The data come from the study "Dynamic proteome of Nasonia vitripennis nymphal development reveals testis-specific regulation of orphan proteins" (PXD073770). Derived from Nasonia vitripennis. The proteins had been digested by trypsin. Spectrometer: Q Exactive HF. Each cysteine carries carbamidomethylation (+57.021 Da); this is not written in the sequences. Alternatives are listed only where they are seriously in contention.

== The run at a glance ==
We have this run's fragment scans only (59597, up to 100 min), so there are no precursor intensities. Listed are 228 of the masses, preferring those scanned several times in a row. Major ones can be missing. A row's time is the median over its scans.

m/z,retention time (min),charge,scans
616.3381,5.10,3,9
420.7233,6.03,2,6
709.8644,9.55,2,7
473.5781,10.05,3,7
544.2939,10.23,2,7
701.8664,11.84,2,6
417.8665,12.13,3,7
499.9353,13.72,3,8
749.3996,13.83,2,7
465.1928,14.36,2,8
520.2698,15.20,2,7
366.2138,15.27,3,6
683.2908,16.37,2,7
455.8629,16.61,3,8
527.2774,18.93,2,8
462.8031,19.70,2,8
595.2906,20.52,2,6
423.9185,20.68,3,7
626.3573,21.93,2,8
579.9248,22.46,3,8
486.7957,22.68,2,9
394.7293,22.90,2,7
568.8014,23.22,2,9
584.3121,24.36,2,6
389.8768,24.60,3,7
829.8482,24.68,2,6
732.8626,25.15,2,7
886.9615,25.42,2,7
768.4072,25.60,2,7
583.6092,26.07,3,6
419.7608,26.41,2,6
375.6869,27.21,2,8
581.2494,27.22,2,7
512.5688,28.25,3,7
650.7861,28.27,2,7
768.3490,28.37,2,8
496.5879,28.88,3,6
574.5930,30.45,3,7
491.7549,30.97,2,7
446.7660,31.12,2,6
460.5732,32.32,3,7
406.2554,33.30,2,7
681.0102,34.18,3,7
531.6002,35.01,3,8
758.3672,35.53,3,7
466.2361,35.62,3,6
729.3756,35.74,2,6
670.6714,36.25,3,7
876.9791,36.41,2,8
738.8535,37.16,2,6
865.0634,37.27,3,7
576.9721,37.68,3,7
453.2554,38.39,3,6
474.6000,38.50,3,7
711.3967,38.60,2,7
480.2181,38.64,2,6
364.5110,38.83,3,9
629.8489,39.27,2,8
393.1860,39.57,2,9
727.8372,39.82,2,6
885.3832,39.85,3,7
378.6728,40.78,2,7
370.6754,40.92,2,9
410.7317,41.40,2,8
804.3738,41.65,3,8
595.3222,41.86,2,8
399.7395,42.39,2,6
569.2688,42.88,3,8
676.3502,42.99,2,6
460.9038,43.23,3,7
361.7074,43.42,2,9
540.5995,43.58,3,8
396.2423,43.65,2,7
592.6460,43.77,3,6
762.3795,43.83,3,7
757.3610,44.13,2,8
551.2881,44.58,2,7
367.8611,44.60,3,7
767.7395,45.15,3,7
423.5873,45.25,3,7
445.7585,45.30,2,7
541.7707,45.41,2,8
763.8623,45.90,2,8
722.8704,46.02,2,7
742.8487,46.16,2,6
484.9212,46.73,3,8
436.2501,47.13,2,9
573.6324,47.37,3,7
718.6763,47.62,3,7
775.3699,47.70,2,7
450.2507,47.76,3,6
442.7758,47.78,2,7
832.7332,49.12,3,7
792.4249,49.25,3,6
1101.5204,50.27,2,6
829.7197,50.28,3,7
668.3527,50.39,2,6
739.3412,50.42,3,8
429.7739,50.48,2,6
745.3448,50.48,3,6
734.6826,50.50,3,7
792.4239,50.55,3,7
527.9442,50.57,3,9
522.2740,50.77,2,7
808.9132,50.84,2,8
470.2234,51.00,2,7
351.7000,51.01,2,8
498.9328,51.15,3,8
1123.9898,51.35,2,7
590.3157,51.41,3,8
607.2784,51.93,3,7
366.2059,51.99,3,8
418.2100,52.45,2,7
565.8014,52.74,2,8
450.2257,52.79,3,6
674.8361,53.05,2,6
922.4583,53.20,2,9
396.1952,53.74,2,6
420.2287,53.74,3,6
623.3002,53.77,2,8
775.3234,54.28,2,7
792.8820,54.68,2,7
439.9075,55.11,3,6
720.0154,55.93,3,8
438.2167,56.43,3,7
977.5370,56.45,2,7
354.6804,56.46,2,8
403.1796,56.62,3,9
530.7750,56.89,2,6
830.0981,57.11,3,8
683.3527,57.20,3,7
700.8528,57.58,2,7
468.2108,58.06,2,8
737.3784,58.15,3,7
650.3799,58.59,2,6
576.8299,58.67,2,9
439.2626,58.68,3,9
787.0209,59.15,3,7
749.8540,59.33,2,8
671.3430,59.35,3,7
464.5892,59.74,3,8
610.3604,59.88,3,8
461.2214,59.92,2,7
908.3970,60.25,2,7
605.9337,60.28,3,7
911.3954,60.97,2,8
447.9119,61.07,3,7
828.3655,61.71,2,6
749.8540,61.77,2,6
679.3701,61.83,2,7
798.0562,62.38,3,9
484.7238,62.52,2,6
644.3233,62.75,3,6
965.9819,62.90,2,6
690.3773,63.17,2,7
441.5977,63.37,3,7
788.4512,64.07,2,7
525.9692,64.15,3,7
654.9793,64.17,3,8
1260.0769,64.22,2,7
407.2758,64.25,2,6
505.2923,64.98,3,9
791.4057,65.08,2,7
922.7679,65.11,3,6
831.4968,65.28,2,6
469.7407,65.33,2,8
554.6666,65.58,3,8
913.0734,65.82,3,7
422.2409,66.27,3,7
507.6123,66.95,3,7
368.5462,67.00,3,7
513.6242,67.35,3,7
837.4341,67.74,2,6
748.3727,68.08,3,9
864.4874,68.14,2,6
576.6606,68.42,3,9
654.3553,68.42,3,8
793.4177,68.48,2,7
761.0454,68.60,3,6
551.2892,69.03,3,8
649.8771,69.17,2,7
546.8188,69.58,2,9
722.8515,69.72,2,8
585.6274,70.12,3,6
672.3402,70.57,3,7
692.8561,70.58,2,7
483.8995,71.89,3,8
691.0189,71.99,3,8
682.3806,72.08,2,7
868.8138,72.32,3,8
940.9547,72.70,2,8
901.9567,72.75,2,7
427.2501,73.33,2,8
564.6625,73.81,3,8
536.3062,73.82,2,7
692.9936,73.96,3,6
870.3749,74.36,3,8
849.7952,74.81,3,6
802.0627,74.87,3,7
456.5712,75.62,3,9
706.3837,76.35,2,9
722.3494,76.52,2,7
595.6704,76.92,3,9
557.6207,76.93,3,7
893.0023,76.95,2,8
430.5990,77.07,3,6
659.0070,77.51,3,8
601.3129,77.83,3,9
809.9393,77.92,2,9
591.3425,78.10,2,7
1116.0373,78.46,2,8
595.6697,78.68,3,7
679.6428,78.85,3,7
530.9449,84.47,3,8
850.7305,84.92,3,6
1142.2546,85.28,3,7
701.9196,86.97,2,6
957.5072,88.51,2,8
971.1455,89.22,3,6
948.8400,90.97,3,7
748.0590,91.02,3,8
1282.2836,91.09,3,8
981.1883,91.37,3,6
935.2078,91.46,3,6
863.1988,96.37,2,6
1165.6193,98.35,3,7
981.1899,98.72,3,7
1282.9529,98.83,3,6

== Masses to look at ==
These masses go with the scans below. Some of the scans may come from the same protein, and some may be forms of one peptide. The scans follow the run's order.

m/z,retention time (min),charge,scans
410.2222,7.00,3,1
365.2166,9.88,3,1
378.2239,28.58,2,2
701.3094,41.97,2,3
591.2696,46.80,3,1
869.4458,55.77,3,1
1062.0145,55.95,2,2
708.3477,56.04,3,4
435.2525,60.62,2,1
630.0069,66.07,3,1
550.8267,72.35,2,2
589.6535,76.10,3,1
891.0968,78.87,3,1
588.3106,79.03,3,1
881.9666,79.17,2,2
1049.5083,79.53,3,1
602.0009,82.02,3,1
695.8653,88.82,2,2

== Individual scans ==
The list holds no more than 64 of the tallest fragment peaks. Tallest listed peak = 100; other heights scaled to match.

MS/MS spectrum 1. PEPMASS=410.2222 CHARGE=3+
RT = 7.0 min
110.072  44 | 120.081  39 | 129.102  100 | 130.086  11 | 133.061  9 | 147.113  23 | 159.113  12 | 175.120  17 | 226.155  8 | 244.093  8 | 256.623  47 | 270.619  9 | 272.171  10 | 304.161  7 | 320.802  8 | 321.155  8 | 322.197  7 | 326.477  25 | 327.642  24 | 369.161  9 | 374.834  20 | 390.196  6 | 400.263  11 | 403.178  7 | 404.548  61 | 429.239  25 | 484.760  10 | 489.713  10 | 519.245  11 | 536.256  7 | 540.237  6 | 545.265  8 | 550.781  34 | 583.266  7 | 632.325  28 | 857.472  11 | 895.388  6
Ion assignments:
| m/z | ion |
|---|---|
| 147.113 | y1 |
| 390.196 | y3 |
| 519.245 | y4 |
| 632.325 | y5 |
| 857.472 | y7 |
| 429.239 | y7(2+) |
| 550.781 | y9(2+) |
| 129.102 | y1-H2O |
| 130.086 | y1-NH3 |
| 484.760 | y8-NH3(2+) |
| 404.548 | p-NH3(3+) |
Ranking:
1. KDQPKLENEK: firm
Protein: SHSP domain-containing protein (100120971, A0A7M7GD14)

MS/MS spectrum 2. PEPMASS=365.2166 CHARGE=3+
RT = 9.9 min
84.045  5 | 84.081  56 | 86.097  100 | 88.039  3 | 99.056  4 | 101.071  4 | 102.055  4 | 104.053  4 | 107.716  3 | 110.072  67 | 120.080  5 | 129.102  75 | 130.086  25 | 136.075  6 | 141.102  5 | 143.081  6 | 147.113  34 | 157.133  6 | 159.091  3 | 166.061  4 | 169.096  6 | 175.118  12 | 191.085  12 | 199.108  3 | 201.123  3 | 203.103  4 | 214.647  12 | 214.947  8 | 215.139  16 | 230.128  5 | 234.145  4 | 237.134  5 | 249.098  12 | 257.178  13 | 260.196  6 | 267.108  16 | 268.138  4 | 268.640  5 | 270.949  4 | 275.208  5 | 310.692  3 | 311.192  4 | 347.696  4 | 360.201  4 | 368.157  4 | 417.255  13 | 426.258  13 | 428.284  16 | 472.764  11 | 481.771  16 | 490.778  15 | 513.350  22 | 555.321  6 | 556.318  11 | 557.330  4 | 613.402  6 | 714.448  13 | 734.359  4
Ion assignments:
| m/z | ion |
|---|---|
| 147.113 | y1 |
| 260.196 | y2 |
| 428.284 | y4 |
| 214.647 | y4(2+) |
| 613.402 | y6 |
| 714.448 | y7 |
| 426.258 | y8(2+) |
| 490.778 | y9(2+) |
| 129.102 | y1-H2O |
| 130.086 | y1-NH3 |
| 417.255 | y8-H2O(2+) |
| 481.771 | y9-H2O(2+) |
| 215.139 | a2 |
| 141.102 | internal-PA-CO |
| 169.096 | internal-PA |
| 249.098 | internal-EH-H2O |
| 267.108 | internal-EH |
| 368.157 | internal-EHT |
| 84.045 | immonium E-H2O |
| 84.081 | immonium K-NH3 |
| 86.097 | immonium L/I |
| 102.055 | immonium E |
| 110.072 | immonium H |
Ranking:
1. IEHTGKPALK: firm
Protein: SHSP domain-containing protein (100120971, A0A7M7GD14)

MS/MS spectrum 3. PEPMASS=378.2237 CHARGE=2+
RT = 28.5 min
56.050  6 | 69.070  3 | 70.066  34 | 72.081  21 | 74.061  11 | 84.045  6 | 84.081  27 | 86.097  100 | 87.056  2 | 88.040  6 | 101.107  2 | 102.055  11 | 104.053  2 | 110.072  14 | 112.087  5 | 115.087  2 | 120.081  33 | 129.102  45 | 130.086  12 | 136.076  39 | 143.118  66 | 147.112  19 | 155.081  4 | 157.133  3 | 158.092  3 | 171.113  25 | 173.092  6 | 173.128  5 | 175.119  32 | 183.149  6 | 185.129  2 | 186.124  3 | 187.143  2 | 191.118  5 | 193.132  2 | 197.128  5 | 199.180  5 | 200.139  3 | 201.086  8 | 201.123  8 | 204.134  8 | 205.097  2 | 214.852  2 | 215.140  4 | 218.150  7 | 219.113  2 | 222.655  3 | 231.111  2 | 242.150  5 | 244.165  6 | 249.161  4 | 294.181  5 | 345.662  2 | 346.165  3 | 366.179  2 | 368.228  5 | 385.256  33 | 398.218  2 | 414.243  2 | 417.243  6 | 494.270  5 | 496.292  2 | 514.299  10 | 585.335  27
Ion assignments:
| m/z | ion |
|---|---|
| 175.119 | y1 |
| 385.256 | y3 |
| 514.299 | y4 |
| 585.335 | y5 |
| 171.113 | b2 |
| 242.150 | b3 |
| 158.092 | y1-NH3 |
| 368.228 | y3-NH3 |
| 496.292 | y4-H2O |
| 143.118 | a2 |
| 157.133 | internal-LA-CO |
| 173.092 | internal-AE-CO |
| 185.129 | internal-LA |
| 201.086 | internal-AE |
| 70.066 | immonium P |
| 84.045 | immonium E-H2O |
| 86.097 | immonium L/I |
| 102.055 | immonium E |
| 112.087 | immonium R-NH3 |
Ranking:
1. GLAEPIR: tentative
Protein: glutathione transferase (A0A7M6UDH8), if the peptide is right

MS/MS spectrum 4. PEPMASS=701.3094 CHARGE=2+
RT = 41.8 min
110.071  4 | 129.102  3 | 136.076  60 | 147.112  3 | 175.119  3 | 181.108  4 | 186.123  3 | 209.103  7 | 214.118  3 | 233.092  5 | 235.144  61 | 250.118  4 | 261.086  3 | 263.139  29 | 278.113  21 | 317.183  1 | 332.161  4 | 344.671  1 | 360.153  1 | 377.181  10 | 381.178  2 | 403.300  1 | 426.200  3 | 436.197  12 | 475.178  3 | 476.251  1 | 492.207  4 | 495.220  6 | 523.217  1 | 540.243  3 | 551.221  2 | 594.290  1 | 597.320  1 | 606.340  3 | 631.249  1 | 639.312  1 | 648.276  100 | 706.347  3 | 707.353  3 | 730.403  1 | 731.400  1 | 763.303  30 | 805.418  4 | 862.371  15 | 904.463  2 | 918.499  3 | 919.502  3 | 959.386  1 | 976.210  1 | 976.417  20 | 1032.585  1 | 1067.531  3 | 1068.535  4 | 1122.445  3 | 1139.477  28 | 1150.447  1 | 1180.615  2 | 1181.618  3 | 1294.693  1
Ion assignments:
| m/z | ion |
|---|---|
| 175.119 | y1 |
| 436.197 | y3 |
| 551.221 | y4 |
| 648.276 | y5 |
| 763.303 | y6 |
| 862.371 | y7 |
| 976.417 | y8 |
| 1139.477 | y9 |
| 263.139 | b2 |
| 426.200 | b3 |
| 540.243 | b4 |
| 639.312 | b5 |
| 631.249 | y5-NH3 |
| 959.386 | y8-NH3 |
| 1122.445 | y9-NH3 |
| 523.217 | b4-NH3 |
| 235.144 | a2 |
| 186.123 | internal-NV-CO |
| 214.118 | internal-NV |
| 250.118 | internal-YN-CO |
| 278.113 | internal-YN |
| 377.181 | internal-VYN |
| 476.251 | internal-VYNV |
| 492.207 | internal-YNVD |
| 136.076 | immonium Y |
Ranking:
1. YVYNVDPDCTR: firm
Protein: Peptidase M20 dimerisation domain-containing protein (A0A7M7HCK2)
Probable second peptide in the scan: HAPGLTEVIIYSSPDDKKK, charge 3, m/z 700.05; its peaks: y1 147.112, b2 209.103, y3 403.300, b7 706.347, y6 730.403, b8 805.418, b9 918.499, y9 1067.531, y10 1180.615

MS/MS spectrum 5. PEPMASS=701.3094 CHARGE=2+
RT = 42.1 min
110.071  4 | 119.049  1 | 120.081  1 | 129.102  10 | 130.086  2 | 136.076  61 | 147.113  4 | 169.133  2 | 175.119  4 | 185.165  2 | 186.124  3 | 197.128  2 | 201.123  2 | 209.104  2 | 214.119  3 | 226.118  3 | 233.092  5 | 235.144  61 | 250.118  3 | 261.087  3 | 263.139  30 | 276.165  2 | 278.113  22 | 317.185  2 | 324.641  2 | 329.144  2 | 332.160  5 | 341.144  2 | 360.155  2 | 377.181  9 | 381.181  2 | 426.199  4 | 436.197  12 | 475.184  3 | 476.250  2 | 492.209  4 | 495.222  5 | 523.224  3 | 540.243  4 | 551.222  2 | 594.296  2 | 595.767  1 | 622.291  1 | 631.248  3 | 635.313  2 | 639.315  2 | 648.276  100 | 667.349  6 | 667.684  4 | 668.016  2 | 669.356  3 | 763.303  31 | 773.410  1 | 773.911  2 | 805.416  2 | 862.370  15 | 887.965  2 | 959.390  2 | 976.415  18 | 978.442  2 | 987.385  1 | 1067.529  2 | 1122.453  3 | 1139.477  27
The same precursor as scan 4 and at about the same time. Recurring here: that scan's y1, y3, y4, y5, y6, y7, y8 and y9.
Ion assignments:
| m/z | ion |
|---|---|
| 175.119 | y1 |
| 276.165 | y2 |
| 436.197 | y3 |
| 551.222 | y4 |
| 648.276 | y5 |
| 324.641 | y5(2+) |
| 763.303 | y6 |
| 862.370 | y7 |
| 976.415 | y8 |
| 1139.477 | y9 |
| 263.139 | b2 |
| 426.199 | b3 |
| 540.243 | b4 |
| 639.315 | b5 |
| 631.248 | y5-NH3 |
| 959.390 | y8-NH3 |
| 1122.453 | y9-NH3 |
| 622.291 | b5-NH3 |
| 235.144 | a2 |
| 186.124 | internal-NV-CO |
| 214.119 | internal-NV |
| 250.118 | internal-YN-CO |
| 278.113 | internal-YN |
| 329.144 | internal-NVD |
| 377.181 | internal-VYN |
| 476.250 | internal-VYNV |
| 492.209 | internal-YNVD |
| 136.076 | immonium Y |
Ranking:
1. YVYNVDPDCTR: firm
Protein: Peptidase M20 dimerisation domain-containing protein (A0A7M7HCK2)

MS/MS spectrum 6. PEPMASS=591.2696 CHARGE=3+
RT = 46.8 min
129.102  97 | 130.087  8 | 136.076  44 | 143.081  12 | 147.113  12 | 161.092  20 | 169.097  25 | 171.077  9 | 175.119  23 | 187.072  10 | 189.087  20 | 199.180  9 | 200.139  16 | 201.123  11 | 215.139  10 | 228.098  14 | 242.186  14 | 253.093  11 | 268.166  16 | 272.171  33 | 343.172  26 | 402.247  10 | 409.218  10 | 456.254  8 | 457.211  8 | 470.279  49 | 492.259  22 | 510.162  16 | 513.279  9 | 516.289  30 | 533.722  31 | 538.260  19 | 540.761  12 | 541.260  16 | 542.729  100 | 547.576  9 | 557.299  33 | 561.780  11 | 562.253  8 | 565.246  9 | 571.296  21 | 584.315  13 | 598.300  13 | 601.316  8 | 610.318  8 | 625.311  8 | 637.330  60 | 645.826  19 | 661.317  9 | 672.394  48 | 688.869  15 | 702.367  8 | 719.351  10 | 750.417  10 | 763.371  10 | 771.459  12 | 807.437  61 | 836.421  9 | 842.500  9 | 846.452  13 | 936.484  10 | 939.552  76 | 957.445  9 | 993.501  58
Ion assignments: no ion series assigned
Ranking: no peptide assigned

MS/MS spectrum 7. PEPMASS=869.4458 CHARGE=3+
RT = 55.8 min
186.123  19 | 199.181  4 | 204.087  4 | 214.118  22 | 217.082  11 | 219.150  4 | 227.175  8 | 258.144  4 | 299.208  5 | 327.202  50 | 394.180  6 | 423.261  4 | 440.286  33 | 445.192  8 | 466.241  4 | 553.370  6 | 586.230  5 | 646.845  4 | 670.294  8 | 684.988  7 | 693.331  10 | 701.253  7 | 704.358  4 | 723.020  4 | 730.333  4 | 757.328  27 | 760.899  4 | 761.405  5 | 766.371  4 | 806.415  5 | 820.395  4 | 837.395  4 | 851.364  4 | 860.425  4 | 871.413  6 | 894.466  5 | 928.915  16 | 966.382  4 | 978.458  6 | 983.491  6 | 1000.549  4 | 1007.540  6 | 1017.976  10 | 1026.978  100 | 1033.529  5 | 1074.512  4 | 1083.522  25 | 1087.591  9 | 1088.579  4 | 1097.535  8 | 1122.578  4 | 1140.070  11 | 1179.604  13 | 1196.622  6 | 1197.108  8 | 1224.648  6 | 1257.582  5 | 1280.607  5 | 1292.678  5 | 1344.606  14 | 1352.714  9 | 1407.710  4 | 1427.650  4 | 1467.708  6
Ion assignments:
| m/z | ion |
|---|---|
| 1000.549 | y8 |
| 1087.591 | y9 |
| 1224.648 | y10 |
| 1352.714 | y12 |
| 1467.708 | y13 |
| 820.395 | y15(2+) |
| 928.915 | y17(2+) |
| 978.458 | y18(2+) |
| 1026.978 | y19(2+) |
| 1083.522 | y20(2+) |
| 1140.070 | y21(2+) |
| 1196.622 | y22(2+) |
| 214.118 | b2 |
| 327.202 | b3 |
| 440.286 | b4 |
| 553.370 | b5 |
| 1017.976 | y19-H2O(2+) |
| 1074.512 | y20-H2O(2+) |
| 423.261 | b4-NH3 |
| 186.123 | a2 |
| 299.208 | a3 |
| 199.181 | internal-LL-CO |
| 227.175 | internal-LL |
| 258.144 | internal-EK |
| 586.230 | internal-PVGCGD |
Ranking:
1. NVLLLPVGCGDDGAHSQNEKLNVR at M+1: firm
Protein: Peptidase M20 dimerisation domain-containing protein (A0A7M7HCK2)

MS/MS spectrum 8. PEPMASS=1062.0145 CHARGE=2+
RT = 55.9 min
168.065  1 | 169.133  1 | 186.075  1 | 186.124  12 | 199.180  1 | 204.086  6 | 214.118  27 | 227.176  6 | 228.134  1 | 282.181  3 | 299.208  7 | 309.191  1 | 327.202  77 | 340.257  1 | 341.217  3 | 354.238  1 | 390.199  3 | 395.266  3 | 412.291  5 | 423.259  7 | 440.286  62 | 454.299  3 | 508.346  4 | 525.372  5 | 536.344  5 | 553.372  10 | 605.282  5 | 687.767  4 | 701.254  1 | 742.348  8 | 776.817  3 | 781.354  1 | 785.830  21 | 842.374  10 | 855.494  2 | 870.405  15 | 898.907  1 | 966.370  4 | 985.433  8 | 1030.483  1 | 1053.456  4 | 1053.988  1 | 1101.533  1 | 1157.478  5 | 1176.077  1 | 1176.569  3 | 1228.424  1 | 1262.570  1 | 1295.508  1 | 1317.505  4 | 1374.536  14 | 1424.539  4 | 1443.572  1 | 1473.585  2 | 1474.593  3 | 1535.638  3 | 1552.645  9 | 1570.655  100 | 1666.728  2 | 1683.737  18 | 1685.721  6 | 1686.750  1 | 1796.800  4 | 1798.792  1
Ion assignments:
| m/z | ion |
|---|---|
| 390.199 | y3 |
| 605.282 | y5 |
| 742.348 | y6 |
| 870.405 | y8 |
| 985.433 | y9 |
| 1157.478 | y11 |
| 1317.505 | y12 |
| 1374.536 | y13 |
| 687.767 | y13(2+) |
| 1473.585 | y14 |
| 1570.655 | y15 |
| 785.830 | y15(2+) |
| 1683.737 | y16 |
| 842.374 | y16(2+) |
| 1796.800 | y17 |
| 898.907 | y17(2+) |
| 214.118 | b2 |
| 327.202 | b3 |
| 440.286 | b4 |
| 553.372 | b5 |
| 1552.645 | y15-H2O |
| 776.817 | y15-H2O(2+) |
| 1666.728 | y16-NH3 |
| 309.191 | b3-H2O |
| 423.259 | b4-NH3 |
| 536.344 | b5-NH3 |
| 186.124 | a2 |
| 299.208 | a3 |
| 412.291 | a4 |
| 525.372 | a5 |
| 199.180 | internal-LL-CO |
| 227.176 | internal-LL |
| 340.257 | internal-LLL |
| 1474.593 | y14 13C |
Ranking:
1. NVLLLPVGCGDDGAHSQNEK: firm
Protein: Peptidase M20 dimerisation domain-containing protein (A0A7M7HCK2)

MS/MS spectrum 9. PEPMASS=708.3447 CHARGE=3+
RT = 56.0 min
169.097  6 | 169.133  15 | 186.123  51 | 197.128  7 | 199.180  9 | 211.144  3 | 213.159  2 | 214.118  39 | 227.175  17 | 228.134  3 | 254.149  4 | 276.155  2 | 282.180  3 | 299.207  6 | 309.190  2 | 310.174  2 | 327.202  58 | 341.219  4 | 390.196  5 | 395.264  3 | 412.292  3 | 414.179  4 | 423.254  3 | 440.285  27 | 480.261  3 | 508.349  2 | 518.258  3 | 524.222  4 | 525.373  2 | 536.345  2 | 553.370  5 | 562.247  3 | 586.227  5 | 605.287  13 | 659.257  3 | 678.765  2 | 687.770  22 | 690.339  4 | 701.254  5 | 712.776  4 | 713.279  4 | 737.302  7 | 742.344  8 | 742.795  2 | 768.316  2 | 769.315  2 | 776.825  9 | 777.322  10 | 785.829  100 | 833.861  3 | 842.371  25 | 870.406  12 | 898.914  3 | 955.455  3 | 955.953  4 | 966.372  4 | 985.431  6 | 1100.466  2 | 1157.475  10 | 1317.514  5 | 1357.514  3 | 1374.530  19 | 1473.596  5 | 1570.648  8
The same neutral mass as scan 8, at another charge and at about the same time. Shared peaks include that scan's y12, y13, y13(2+), y14, y15, y15(2+), y16(2+) and y17(2+).
Ion assignments:
| m/z | ion |
|---|---|
| 276.155 | y2 |
| 390.196 | y3 |
| 518.258 | y4 |
| 605.287 | y5 |
| 742.344 | y6 |
| 870.406 | y8 |
| 985.431 | y9 |
| 1100.466 | y10 |
| 1157.475 | y11 |
| 1317.514 | y12 |
| 659.257 | y12(2+) |
| 1374.530 | y13 |
| 687.770 | y13(2+) |
| 1473.596 | y14 |
| 737.302 | y14(2+) |
| 1570.648 | y15 |
| 785.829 | y15(2+) |
| 842.371 | y16(2+) |
| 898.914 | y17(2+) |
| 955.455 | y18(2+) |
| 214.118 | b2 |
| 327.202 | b3 |
| 440.285 | b4 |
| 553.370 | b5 |
| 1357.514 | y13-NH3 |
| 678.765 | y13-H2O(2+) |
| 776.825 | y15-H2O(2+) |
| 777.322 | y15-NH3(2+) |
| 833.861 | y16-NH3(2+) |
| 309.190 | b3-H2O |
| 310.174 | b3-NH3 |
| 536.345 | b5-NH3 |
| 186.123 | a2 |
| 299.207 | a3 |
| 412.292 | a4 |
| 525.373 | a5 |
| 169.133 | internal-PV-CO |
| 197.128 | internal-PV |
| 199.180 | internal-LL-CO |
| 211.144 | internal-LP |
| 213.159 | internal-VL |
| 227.175 | internal-LL |
| 254.149 | internal-PVG |
| 414.179 | internal-PVGC |
| 586.227 | internal-PVGCGD |
| 955.953 | y18(2+) 13C |
Ranking:
1. NVLLLPVGCGDDGAHSQNEK: firm
Protein: Peptidase M20 dimerisation domain-containing protein (A0A7M7HCK2)

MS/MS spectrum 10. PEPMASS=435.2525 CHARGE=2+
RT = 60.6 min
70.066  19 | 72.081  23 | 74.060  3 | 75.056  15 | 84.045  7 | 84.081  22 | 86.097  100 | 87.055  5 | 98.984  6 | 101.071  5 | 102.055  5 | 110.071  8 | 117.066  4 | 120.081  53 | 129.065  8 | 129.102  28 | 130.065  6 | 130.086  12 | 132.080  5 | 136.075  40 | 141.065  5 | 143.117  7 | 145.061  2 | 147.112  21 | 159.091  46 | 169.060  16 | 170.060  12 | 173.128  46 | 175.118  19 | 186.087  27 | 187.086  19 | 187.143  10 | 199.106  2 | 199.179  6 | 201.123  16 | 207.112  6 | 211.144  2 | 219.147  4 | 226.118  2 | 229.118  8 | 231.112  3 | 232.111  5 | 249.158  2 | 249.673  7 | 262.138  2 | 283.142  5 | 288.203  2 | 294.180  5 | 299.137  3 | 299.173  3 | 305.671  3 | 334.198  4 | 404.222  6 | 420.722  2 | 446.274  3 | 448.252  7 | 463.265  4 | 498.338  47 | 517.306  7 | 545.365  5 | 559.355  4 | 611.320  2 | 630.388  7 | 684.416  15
Ion assignments:
| m/z | ion |
|---|---|
| 175.118 | y1 |
| 288.203 | y2 |
| 498.338 | y4 |
| 249.673 | y4(2+) |
| 684.416 | y5 |
| 186.087 | b2 |
| 334.198 | y5-NH3(2+) |
| 169.060 | b2-NH3 |
| 70.066 | immonium P |
| 84.045 | immonium Q-NH3 |
| 86.097 | immonium L/I |
| 101.071 | immonium Q |
| 159.091 | immonium W |
Ranking:
1. GQWPLLR: good
Protein: BCAS3 WD40 domain-containing protein (A0A7M7QA55)

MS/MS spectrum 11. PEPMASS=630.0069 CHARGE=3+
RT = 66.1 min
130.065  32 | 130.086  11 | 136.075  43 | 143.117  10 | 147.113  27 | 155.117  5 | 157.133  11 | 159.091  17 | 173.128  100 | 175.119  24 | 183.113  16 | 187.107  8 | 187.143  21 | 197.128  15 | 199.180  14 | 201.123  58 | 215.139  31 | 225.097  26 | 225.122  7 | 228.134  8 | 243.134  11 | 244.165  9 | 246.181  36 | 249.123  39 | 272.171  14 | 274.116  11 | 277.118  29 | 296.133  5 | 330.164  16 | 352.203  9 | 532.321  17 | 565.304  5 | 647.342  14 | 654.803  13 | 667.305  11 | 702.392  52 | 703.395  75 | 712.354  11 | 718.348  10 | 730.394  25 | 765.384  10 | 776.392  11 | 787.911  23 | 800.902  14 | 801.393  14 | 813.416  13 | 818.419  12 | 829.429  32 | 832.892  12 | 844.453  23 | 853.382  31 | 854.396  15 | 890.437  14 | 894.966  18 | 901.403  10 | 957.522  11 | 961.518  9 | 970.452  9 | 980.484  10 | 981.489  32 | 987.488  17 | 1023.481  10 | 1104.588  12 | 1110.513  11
Ion assignments:
| m/z | ion |
|---|---|
| 147.113 | y1 |
| 246.181 | y2 |
| 829.429 | y7 |
| 957.522 | y8 |
| 1104.588 | y9 |
| 730.394 | y12(2+) |
| 787.911 | y13(2+) |
| 844.453 | y14(2+) |
| 894.966 | y15(2+) |
| 201.123 | b2 |
| 130.086 | y1-NH3 |
| 183.113 | b2-H2O |
| 813.416 | b14-NH3(2+) |
| 173.128 | a2 |
| 330.164 | internal-TLD |
Ranking:
1. VTLDVQQFKPEEIDVK: firm
Protein: SHSP domain-containing protein (100120971, A0A7M7GD14)

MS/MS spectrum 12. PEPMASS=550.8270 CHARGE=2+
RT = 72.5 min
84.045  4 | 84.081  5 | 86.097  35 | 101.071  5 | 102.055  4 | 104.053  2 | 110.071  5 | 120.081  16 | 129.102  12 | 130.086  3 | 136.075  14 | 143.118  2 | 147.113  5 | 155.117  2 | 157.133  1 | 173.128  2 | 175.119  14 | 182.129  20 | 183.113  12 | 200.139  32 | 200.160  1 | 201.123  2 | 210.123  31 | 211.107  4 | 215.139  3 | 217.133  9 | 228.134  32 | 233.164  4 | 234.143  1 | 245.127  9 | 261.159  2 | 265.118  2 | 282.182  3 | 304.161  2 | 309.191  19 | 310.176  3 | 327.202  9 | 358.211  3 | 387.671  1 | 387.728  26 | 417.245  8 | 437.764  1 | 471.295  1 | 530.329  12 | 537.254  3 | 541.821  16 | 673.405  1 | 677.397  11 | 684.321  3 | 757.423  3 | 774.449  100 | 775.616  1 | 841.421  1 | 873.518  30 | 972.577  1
Ion assignments:
| m/z | ion |
|---|---|
| 175.119 | y1 |
| 304.161 | y2 |
| 417.245 | y3 |
| 530.329 | y4 |
| 677.397 | y5 |
| 774.449 | y6 |
| 387.728 | y6(2+) |
| 873.518 | y7 |
| 972.577 | y8 |
| 228.134 | b2 |
| 327.202 | b3 |
| 757.423 | y6-NH3 |
| 210.123 | b2-H2O |
| 211.107 | b2-NH3 |
| 309.191 | b3-H2O |
| 310.176 | b3-NH3 |
| 101.071 | a1 |
| 200.139 | a2 |
| 541.821 | p-H2O(2+) |
| 217.133 | internal-PF-CO |
| 233.164 | internal-FI-CO |
| 245.127 | internal-PF |
| 261.159 | internal-FI |
| 358.211 | internal-PFI |
| 471.295 | internal-PFIL |
| 84.045 | immonium E-H2O |
| 86.097 | immonium L/I |
| 102.055 | immonium E |
| 120.081 | immonium F |
Ranking:
1. QVVPFILER: firm
Protein: glutathione transferase (A0A7M6UDH8)

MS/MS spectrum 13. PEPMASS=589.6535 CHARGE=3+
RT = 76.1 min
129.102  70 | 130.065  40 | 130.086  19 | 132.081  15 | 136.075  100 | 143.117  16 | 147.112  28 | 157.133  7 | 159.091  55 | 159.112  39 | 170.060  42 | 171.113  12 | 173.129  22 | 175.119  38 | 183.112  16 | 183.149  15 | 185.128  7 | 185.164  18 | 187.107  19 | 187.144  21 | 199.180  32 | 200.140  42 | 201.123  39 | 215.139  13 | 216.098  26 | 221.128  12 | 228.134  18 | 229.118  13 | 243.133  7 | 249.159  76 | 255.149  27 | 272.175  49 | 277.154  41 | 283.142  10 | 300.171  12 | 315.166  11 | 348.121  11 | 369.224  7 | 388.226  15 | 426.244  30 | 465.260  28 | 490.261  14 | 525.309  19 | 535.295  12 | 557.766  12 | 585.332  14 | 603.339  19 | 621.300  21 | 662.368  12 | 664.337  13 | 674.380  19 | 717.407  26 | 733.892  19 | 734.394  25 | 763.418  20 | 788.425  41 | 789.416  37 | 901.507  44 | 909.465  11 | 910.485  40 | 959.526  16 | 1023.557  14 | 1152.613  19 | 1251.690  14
Ion assignments:
| m/z | ion |
|---|---|
| 175.119 | y1 |
| 272.175 | y2 |
| 369.224 | y3 |
| 426.244 | y4 |
| 525.309 | y5 |
| 662.368 | y6 |
| 763.418 | y7 |
| 910.485 | y8 |
| 1023.557 | y9 |
| 1152.613 | y10 |
| 1251.690 | y11 |
| 733.892 | y13(2+) |
| 300.171 | b2 |
| 255.149 | y2-NH3 |
| 315.166 | internal-SQV |
| 159.091 | immonium W |
| 734.394 | y13(2+) 13C |
Ranking:
1. WLSQVEIFTHVGPPR at M+1: firm
Protein: BCAS3 WD40 domain-containing protein (A0A7M7QA55)

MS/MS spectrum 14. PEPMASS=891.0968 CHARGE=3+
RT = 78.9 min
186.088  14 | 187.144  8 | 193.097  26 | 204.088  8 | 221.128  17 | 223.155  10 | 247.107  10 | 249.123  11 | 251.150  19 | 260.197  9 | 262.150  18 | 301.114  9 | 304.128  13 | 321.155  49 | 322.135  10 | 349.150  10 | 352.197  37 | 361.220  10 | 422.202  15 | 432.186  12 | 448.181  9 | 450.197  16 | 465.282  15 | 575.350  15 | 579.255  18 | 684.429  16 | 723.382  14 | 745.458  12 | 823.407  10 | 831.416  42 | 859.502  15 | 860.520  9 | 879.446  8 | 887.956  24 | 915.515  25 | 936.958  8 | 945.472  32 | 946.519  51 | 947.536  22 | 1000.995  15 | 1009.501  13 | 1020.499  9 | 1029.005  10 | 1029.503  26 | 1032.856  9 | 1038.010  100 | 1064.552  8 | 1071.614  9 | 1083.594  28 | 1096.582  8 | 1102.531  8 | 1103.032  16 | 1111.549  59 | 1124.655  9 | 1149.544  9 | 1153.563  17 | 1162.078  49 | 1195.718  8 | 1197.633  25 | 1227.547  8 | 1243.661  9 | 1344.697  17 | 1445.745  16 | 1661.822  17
Ion assignments:
| m/z | ion |
|---|---|
| 262.150 | y2 |
| 361.220 | y3 |
| 575.350 | y5 |
| 745.458 | y7 |
| 859.502 | y8 |
| 946.519 | y9 |
| 1083.594 | y10 |
| 1197.633 | y11 |
| 1344.697 | y12 |
| 1445.745 | y13 |
| 723.382 | y13(2+) |
| 1661.822 | y15 |
| 831.416 | y15(2+) |
| 887.956 | y16(2+) |
| 945.472 | y17(2+) |
| 1009.501 | y18(2+) |
| 1038.010 | y19(2+) |
| 1111.549 | y20(2+) |
| 1162.078 | y21(2+) |
| 186.088 | b3 |
| 349.150 | b4 |
| 450.197 | b5 |
| 879.446 | y16-NH3(2+) |
| 936.958 | y17-NH3(2+) |
| 1000.995 | y18-NH3(2+) |
| 1029.005 | y19-H2O(2+) |
| 1029.503 | y19-NH3(2+) |
| 1102.531 | y20-H2O(2+) |
| 1103.032 | y20-NH3(2+) |
| 1153.563 | y21-NH3(2+) |
| 432.186 | b5-H2O |
| 579.255 | b6-H2O |
| 321.155 | a4 |
| 422.202 | a5 |
| 221.128 | internal-TF-CO |
| 249.123 | internal-TF |
| 301.114 | internal-GQD |
| 448.181 | internal-FGQD |
Ranking:
1. GAGYTFGQDISETFNHSNGLTLVSR: firm
Protein: Serine/threonine-protein phosphatase (A0A7M7G7M9)

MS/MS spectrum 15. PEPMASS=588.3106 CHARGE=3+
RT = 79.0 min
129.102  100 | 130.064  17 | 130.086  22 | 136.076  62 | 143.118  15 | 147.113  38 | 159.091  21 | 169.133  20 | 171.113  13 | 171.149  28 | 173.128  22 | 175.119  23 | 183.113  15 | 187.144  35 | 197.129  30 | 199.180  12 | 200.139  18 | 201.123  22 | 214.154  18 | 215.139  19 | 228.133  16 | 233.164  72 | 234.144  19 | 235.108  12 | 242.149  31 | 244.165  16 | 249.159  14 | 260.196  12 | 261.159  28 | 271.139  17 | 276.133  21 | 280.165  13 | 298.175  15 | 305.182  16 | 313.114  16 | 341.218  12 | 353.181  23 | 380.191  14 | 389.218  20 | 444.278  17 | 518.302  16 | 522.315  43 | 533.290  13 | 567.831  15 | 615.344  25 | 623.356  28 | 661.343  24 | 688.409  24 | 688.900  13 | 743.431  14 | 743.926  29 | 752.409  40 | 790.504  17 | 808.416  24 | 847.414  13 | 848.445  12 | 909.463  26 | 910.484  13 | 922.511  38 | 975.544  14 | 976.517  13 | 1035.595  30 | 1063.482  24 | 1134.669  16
Ion assignments:
| m/z | ion |
|---|---|
| 147.113 | y1 |
| 305.182 | y3 |
| 533.290 | y5 |
| 661.343 | y6 |
| 808.416 | y7 |
| 909.463 | y8 |
| 129.102 | y1-H2O |
| 130.086 | y1-NH3 |
| 313.114 | b4-H2O |
Ranking:
1. EGGSIPVTLTFQEVTGK: good
Protein: Peptidase M20 dimerisation domain-containing protein (A0A7M7HCK2)
Probable second peptide in the scan: LFQLQVLGLHGNPLSK, charge 3, m/z 588.68; its peaks: y2 234.144, b2 261.159, b3 389.218, y4 444.278, y6 615.344, y9 922.511, y10 1035.595

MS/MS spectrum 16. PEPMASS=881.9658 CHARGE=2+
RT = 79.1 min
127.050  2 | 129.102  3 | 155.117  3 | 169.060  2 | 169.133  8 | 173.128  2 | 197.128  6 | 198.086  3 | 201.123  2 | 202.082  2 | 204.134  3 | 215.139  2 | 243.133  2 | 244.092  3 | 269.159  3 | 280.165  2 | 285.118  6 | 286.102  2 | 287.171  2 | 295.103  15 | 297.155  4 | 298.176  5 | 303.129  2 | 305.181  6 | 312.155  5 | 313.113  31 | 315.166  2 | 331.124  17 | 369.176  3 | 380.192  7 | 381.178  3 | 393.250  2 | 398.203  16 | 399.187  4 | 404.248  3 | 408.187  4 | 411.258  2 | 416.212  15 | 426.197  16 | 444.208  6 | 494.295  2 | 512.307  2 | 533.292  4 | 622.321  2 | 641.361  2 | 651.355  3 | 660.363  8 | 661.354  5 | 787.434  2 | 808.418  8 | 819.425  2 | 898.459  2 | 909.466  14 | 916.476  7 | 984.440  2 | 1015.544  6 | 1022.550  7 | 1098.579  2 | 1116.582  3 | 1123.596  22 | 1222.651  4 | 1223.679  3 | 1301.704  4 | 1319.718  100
Same neutral mass as scan 15, at another charge and at about the same time. The peaks in common include that scan's y3, y5, y6, y7 and y8.
Ion assignments:
| m/z | ion |
|---|---|
| 204.134 | y2 |
| 305.181 | y3 |
| 404.248 | y4 |
| 533.292 | y5 |
| 661.354 | y6 |
| 808.418 | y7 |
| 909.466 | y8 |
| 1022.550 | y9 |
| 1123.596 | y10 |
| 1319.718 | y12 |
| 660.363 | y12(2+) |
| 244.092 | b3 |
| 331.124 | b4 |
| 444.208 | b5 |
| 129.102 | y1-H2O |
| 287.171 | y3-H2O |
| 1301.704 | y12-H2O |
| 651.355 | y12-H2O(2+) |
| 169.060 | b2-H2O |
| 313.113 | b4-H2O |
| 426.197 | b5-H2O |
| 622.321 | b7-H2O |
| 303.129 | a4 |
| 416.212 | a5 |
| 169.133 | internal-PV-CO |
| 173.128 | internal-SI-CO |
| 197.128 | internal-PV |
| 201.123 | internal-SI |
| 202.082 | internal-GGS |
| 215.139 | internal-TL |
| 280.165 | internal-SIP-H2O |
| 298.176 | internal-SIP |
| 315.166 | internal-GGSI |
| 411.258 | internal-IPVT |
| 512.307 | internal-PVTLT |
Ranking:
1. EGGSIPVTLTFQEVTGK: firm
Protein: Peptidase M20 dimerisation domain-containing protein (A0A7M7HCK2)

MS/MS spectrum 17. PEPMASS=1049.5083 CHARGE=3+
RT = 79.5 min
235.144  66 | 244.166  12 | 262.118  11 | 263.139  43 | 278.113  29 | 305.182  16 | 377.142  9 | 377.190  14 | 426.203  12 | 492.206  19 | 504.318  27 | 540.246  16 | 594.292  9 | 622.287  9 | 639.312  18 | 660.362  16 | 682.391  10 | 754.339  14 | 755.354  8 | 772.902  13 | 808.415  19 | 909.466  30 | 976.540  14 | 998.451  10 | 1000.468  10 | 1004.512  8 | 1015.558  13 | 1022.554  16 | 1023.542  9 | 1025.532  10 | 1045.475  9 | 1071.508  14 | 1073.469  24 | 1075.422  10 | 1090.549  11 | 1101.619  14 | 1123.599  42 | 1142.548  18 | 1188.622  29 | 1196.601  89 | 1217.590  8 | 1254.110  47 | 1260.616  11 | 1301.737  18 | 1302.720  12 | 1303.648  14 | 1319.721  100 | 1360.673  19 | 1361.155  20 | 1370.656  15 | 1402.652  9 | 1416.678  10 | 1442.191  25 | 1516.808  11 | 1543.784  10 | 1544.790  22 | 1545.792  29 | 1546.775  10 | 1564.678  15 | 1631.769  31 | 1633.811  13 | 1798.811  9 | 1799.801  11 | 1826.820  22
Ion assignments:
| m/z | ion |
|---|---|
| 305.182 | y3 |
| 808.415 | y7 |
| 909.466 | y8 |
| 1022.554 | y9 |
| 1123.599 | y10 |
| 1319.721 | y12 |
| 660.362 | y12(2+) |
| 1090.549 | y20(2+) |
| 1196.601 | y22(2+) |
| 1254.110 | y23(2+) |
| 1303.648 | y24(2+) |
| 1360.673 | y25(2+) |
| 1442.191 | y26(2+) |
| 263.139 | b2 |
| 426.203 | b3 |
| 540.246 | b4 |
| 639.312 | b5 |
| 754.339 | b6 |
| 1826.820 | b16 |
| 622.287 | b5-NH3 |
| 235.144 | a2 |
| 1798.811 | a16 |
| 278.113 | internal-YN |
| 492.206 | internal-YNVD |
| 1799.801 | a16 13C |
Ranking:
1. YVYNVDPDCTREGGSIPVTLTFQEVTGK at M+1: good
Protein: Peptidase M20 dimerisation domain-containing protein (A0A7M7HCK2)

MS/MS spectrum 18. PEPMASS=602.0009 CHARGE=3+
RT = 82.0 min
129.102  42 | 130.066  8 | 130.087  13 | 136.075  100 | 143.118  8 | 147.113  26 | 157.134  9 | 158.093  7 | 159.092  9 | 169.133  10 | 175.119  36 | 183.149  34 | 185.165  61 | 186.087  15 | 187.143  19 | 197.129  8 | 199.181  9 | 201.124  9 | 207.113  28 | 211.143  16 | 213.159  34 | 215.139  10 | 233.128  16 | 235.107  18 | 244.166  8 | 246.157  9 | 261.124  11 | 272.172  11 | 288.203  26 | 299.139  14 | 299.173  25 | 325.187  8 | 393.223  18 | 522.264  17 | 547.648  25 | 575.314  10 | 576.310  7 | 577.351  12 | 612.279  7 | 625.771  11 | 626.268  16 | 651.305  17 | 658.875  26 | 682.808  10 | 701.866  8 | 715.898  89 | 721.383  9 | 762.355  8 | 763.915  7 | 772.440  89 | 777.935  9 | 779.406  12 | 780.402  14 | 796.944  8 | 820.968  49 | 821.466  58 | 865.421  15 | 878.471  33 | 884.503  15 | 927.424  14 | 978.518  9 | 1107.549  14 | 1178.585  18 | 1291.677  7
Ion assignments:
| m/z | ion |
|---|---|
| 175.119 | y1 |
| 288.203 | y2 |
| 884.503 | y7 |
| 577.351 | y9(2+) |
| 658.875 | y10(2+) |
| 715.898 | y11(2+) |
| 772.440 | y12(2+) |
| 820.968 | y13(2+) |
| 547.648 | y13(3+) |
| 261.124 | b2 |
| 651.305 | b5 |
| 158.093 | y1-NH3 |
| 233.128 | a2 |
| 325.187 | internal-PLN |
| 136.075 | immonium Y |
| 159.092 | immonium W |
| 821.466 | y13(2+) 13C |
Ranking:
1. YPLNYIRPWAELLR: firm
Protein: SHSP domain-containing protein (100120971, A0A7M7GD14)

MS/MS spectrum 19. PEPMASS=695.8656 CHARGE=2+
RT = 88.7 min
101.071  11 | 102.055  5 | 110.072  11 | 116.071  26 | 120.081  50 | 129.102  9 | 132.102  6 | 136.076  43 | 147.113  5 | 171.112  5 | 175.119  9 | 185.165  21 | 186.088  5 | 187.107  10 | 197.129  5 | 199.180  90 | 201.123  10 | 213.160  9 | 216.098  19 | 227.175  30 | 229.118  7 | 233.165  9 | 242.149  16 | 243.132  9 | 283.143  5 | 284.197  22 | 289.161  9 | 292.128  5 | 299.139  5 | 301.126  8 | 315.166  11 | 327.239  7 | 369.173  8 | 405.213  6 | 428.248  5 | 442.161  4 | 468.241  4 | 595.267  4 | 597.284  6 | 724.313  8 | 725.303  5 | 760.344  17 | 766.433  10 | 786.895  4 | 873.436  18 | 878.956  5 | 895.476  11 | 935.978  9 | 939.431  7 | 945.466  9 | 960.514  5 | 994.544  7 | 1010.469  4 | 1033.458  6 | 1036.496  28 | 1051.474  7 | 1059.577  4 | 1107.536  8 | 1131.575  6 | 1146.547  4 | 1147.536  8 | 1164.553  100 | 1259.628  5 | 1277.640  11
Ion assignments:
| m/z | ion |
|---|---|
| 132.102 | y1 |
| 597.284 | y5 |
| 760.344 | y6 |
| 873.436 | y7 |
| 1036.496 | y8 |
| 1107.536 | y9 |
| 1164.553 | y10 |
| 1277.640 | y11 |
| 227.175 | b2 |
| 284.197 | b3 |
| 945.466 | b8 |
| 1131.575 | b10 |
| 1259.628 | b11 |
| 242.149 | y2-H2O |
| 243.132 | y2-NH3 |
| 428.248 | y4-H2O |
| 1146.547 | y10-H2O |
| 1147.536 | y10-NH3 |
| 199.180 | a2 |
| 171.112 | internal-LG |
| 187.107 | internal-VS |
| 216.098 | internal-SQ |
| 292.128 | internal-GAY |
| 315.166 | internal-VSQ |
| 405.213 | internal-LGAY |
| 101.071 | immonium Q |
| 136.076 | immonium Y |
Ranking:
1. LLGAYLYEVSQI plus a sodium ion in place of a proton (+21.982 Da), site not determined: good
Protein: Peptidase M20 dimerisation domain-containing protein (A0A7M7HCK2)

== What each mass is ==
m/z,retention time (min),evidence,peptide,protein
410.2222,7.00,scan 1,KDQPKLENEK,SHSP domain-containing protein (A0A7M7GD14)
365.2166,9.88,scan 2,IEHTGKPALK,SHSP domain-containing protein (A0A7M7GD14)
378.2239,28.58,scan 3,GLAEPIR (only a guess),"glutathione transferase (A0A7M6UDH8), if the peptide is right"
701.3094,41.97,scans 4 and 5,YVYNVDPDCTR,Peptidase M20 dimerisation domain-containing protein (A0A7M7HCK2)
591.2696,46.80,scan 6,not assigned,-
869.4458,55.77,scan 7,NVLLLPVGCGDDGAHSQNEKLNVR at M+1,Peptidase M20 dimerisation domain-containing protein (A0A7M7HCK2)
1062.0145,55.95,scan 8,NVLLLPVGCGDDGAHSQNEK,Peptidase M20 dimerisation domain-containing protein (A0A7M7HCK2)
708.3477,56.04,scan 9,NVLLLPVGCGDDGAHSQNEK,Peptidase M20 dimerisation domain-containing protein (A0A7M7HCK2)
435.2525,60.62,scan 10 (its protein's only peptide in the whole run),GQWPLLR,BCAS3 WD40 domain-containing protein (A0A7M7QA55) (rests on one peptide)
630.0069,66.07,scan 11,VTLDVQQFKPEEIDVK,SHSP domain-containing protein (A0A7M7GD14)
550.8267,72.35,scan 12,QVVPFILER,glutathione transferase (A0A7M6UDH8)
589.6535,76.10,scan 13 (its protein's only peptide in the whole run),WLSQVEIFTHVGPPR at M+1,BCAS3 WD40 domain-containing protein (A0A7M7QA55) (rests on one peptide)
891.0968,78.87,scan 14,GAGYTFGQDISETFNHSNGLTLVSR,Serine/threonine-protein phosphatase (A0A7M7G7M9)
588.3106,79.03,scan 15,EGGSIPVTLTFQEVTGK,Peptidase M20 dimerisation domain-containing protein (A0A7M7HCK2)
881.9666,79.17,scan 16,EGGSIPVTLTFQEVTGK,Peptidase M20 dimerisation domain-containing protein (A0A7M7HCK2)
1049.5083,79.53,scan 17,YVYNVDPDCTREGGSIPVTLTFQEVTGK at M+1,Peptidase M20 dimerisation domain-containing protein (A0A7M7HCK2)
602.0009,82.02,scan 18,YPLNYIRPWAELLR,SHSP domain-containing protein (A0A7M7GD14)
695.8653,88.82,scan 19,LLGAYLYEVSQI with a sodium ion in place of a proton (+21.982 Da) (unlocalised),Peptidase M20 dimerisation domain-containing protein (A0A7M7HCK2)

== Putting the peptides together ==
- Scans 1, 2, 11 and 18: 4 peptides of SHSP domain-containing protein (100120971, A0A7M7GD14). These scans cover residues 53-66, 85-100, 158-167 and 171-180 of its 191 residues.
- Scans 4, 5, 7, 8, 9, 15, 16, 17 and 19: 6 peptides of Peptidase M20 dimerisation domain-containing protein (A0A7M7HCK2). These scans cover residues 407-458 and 466-477 of its 477 residues.
- Scans 10 and 13: 2 peptides of BCAS3 WD40 domain-containing protein (A0A7M7QA55). These scans cover residues 599-605 and 642-656 of its 1450 residues.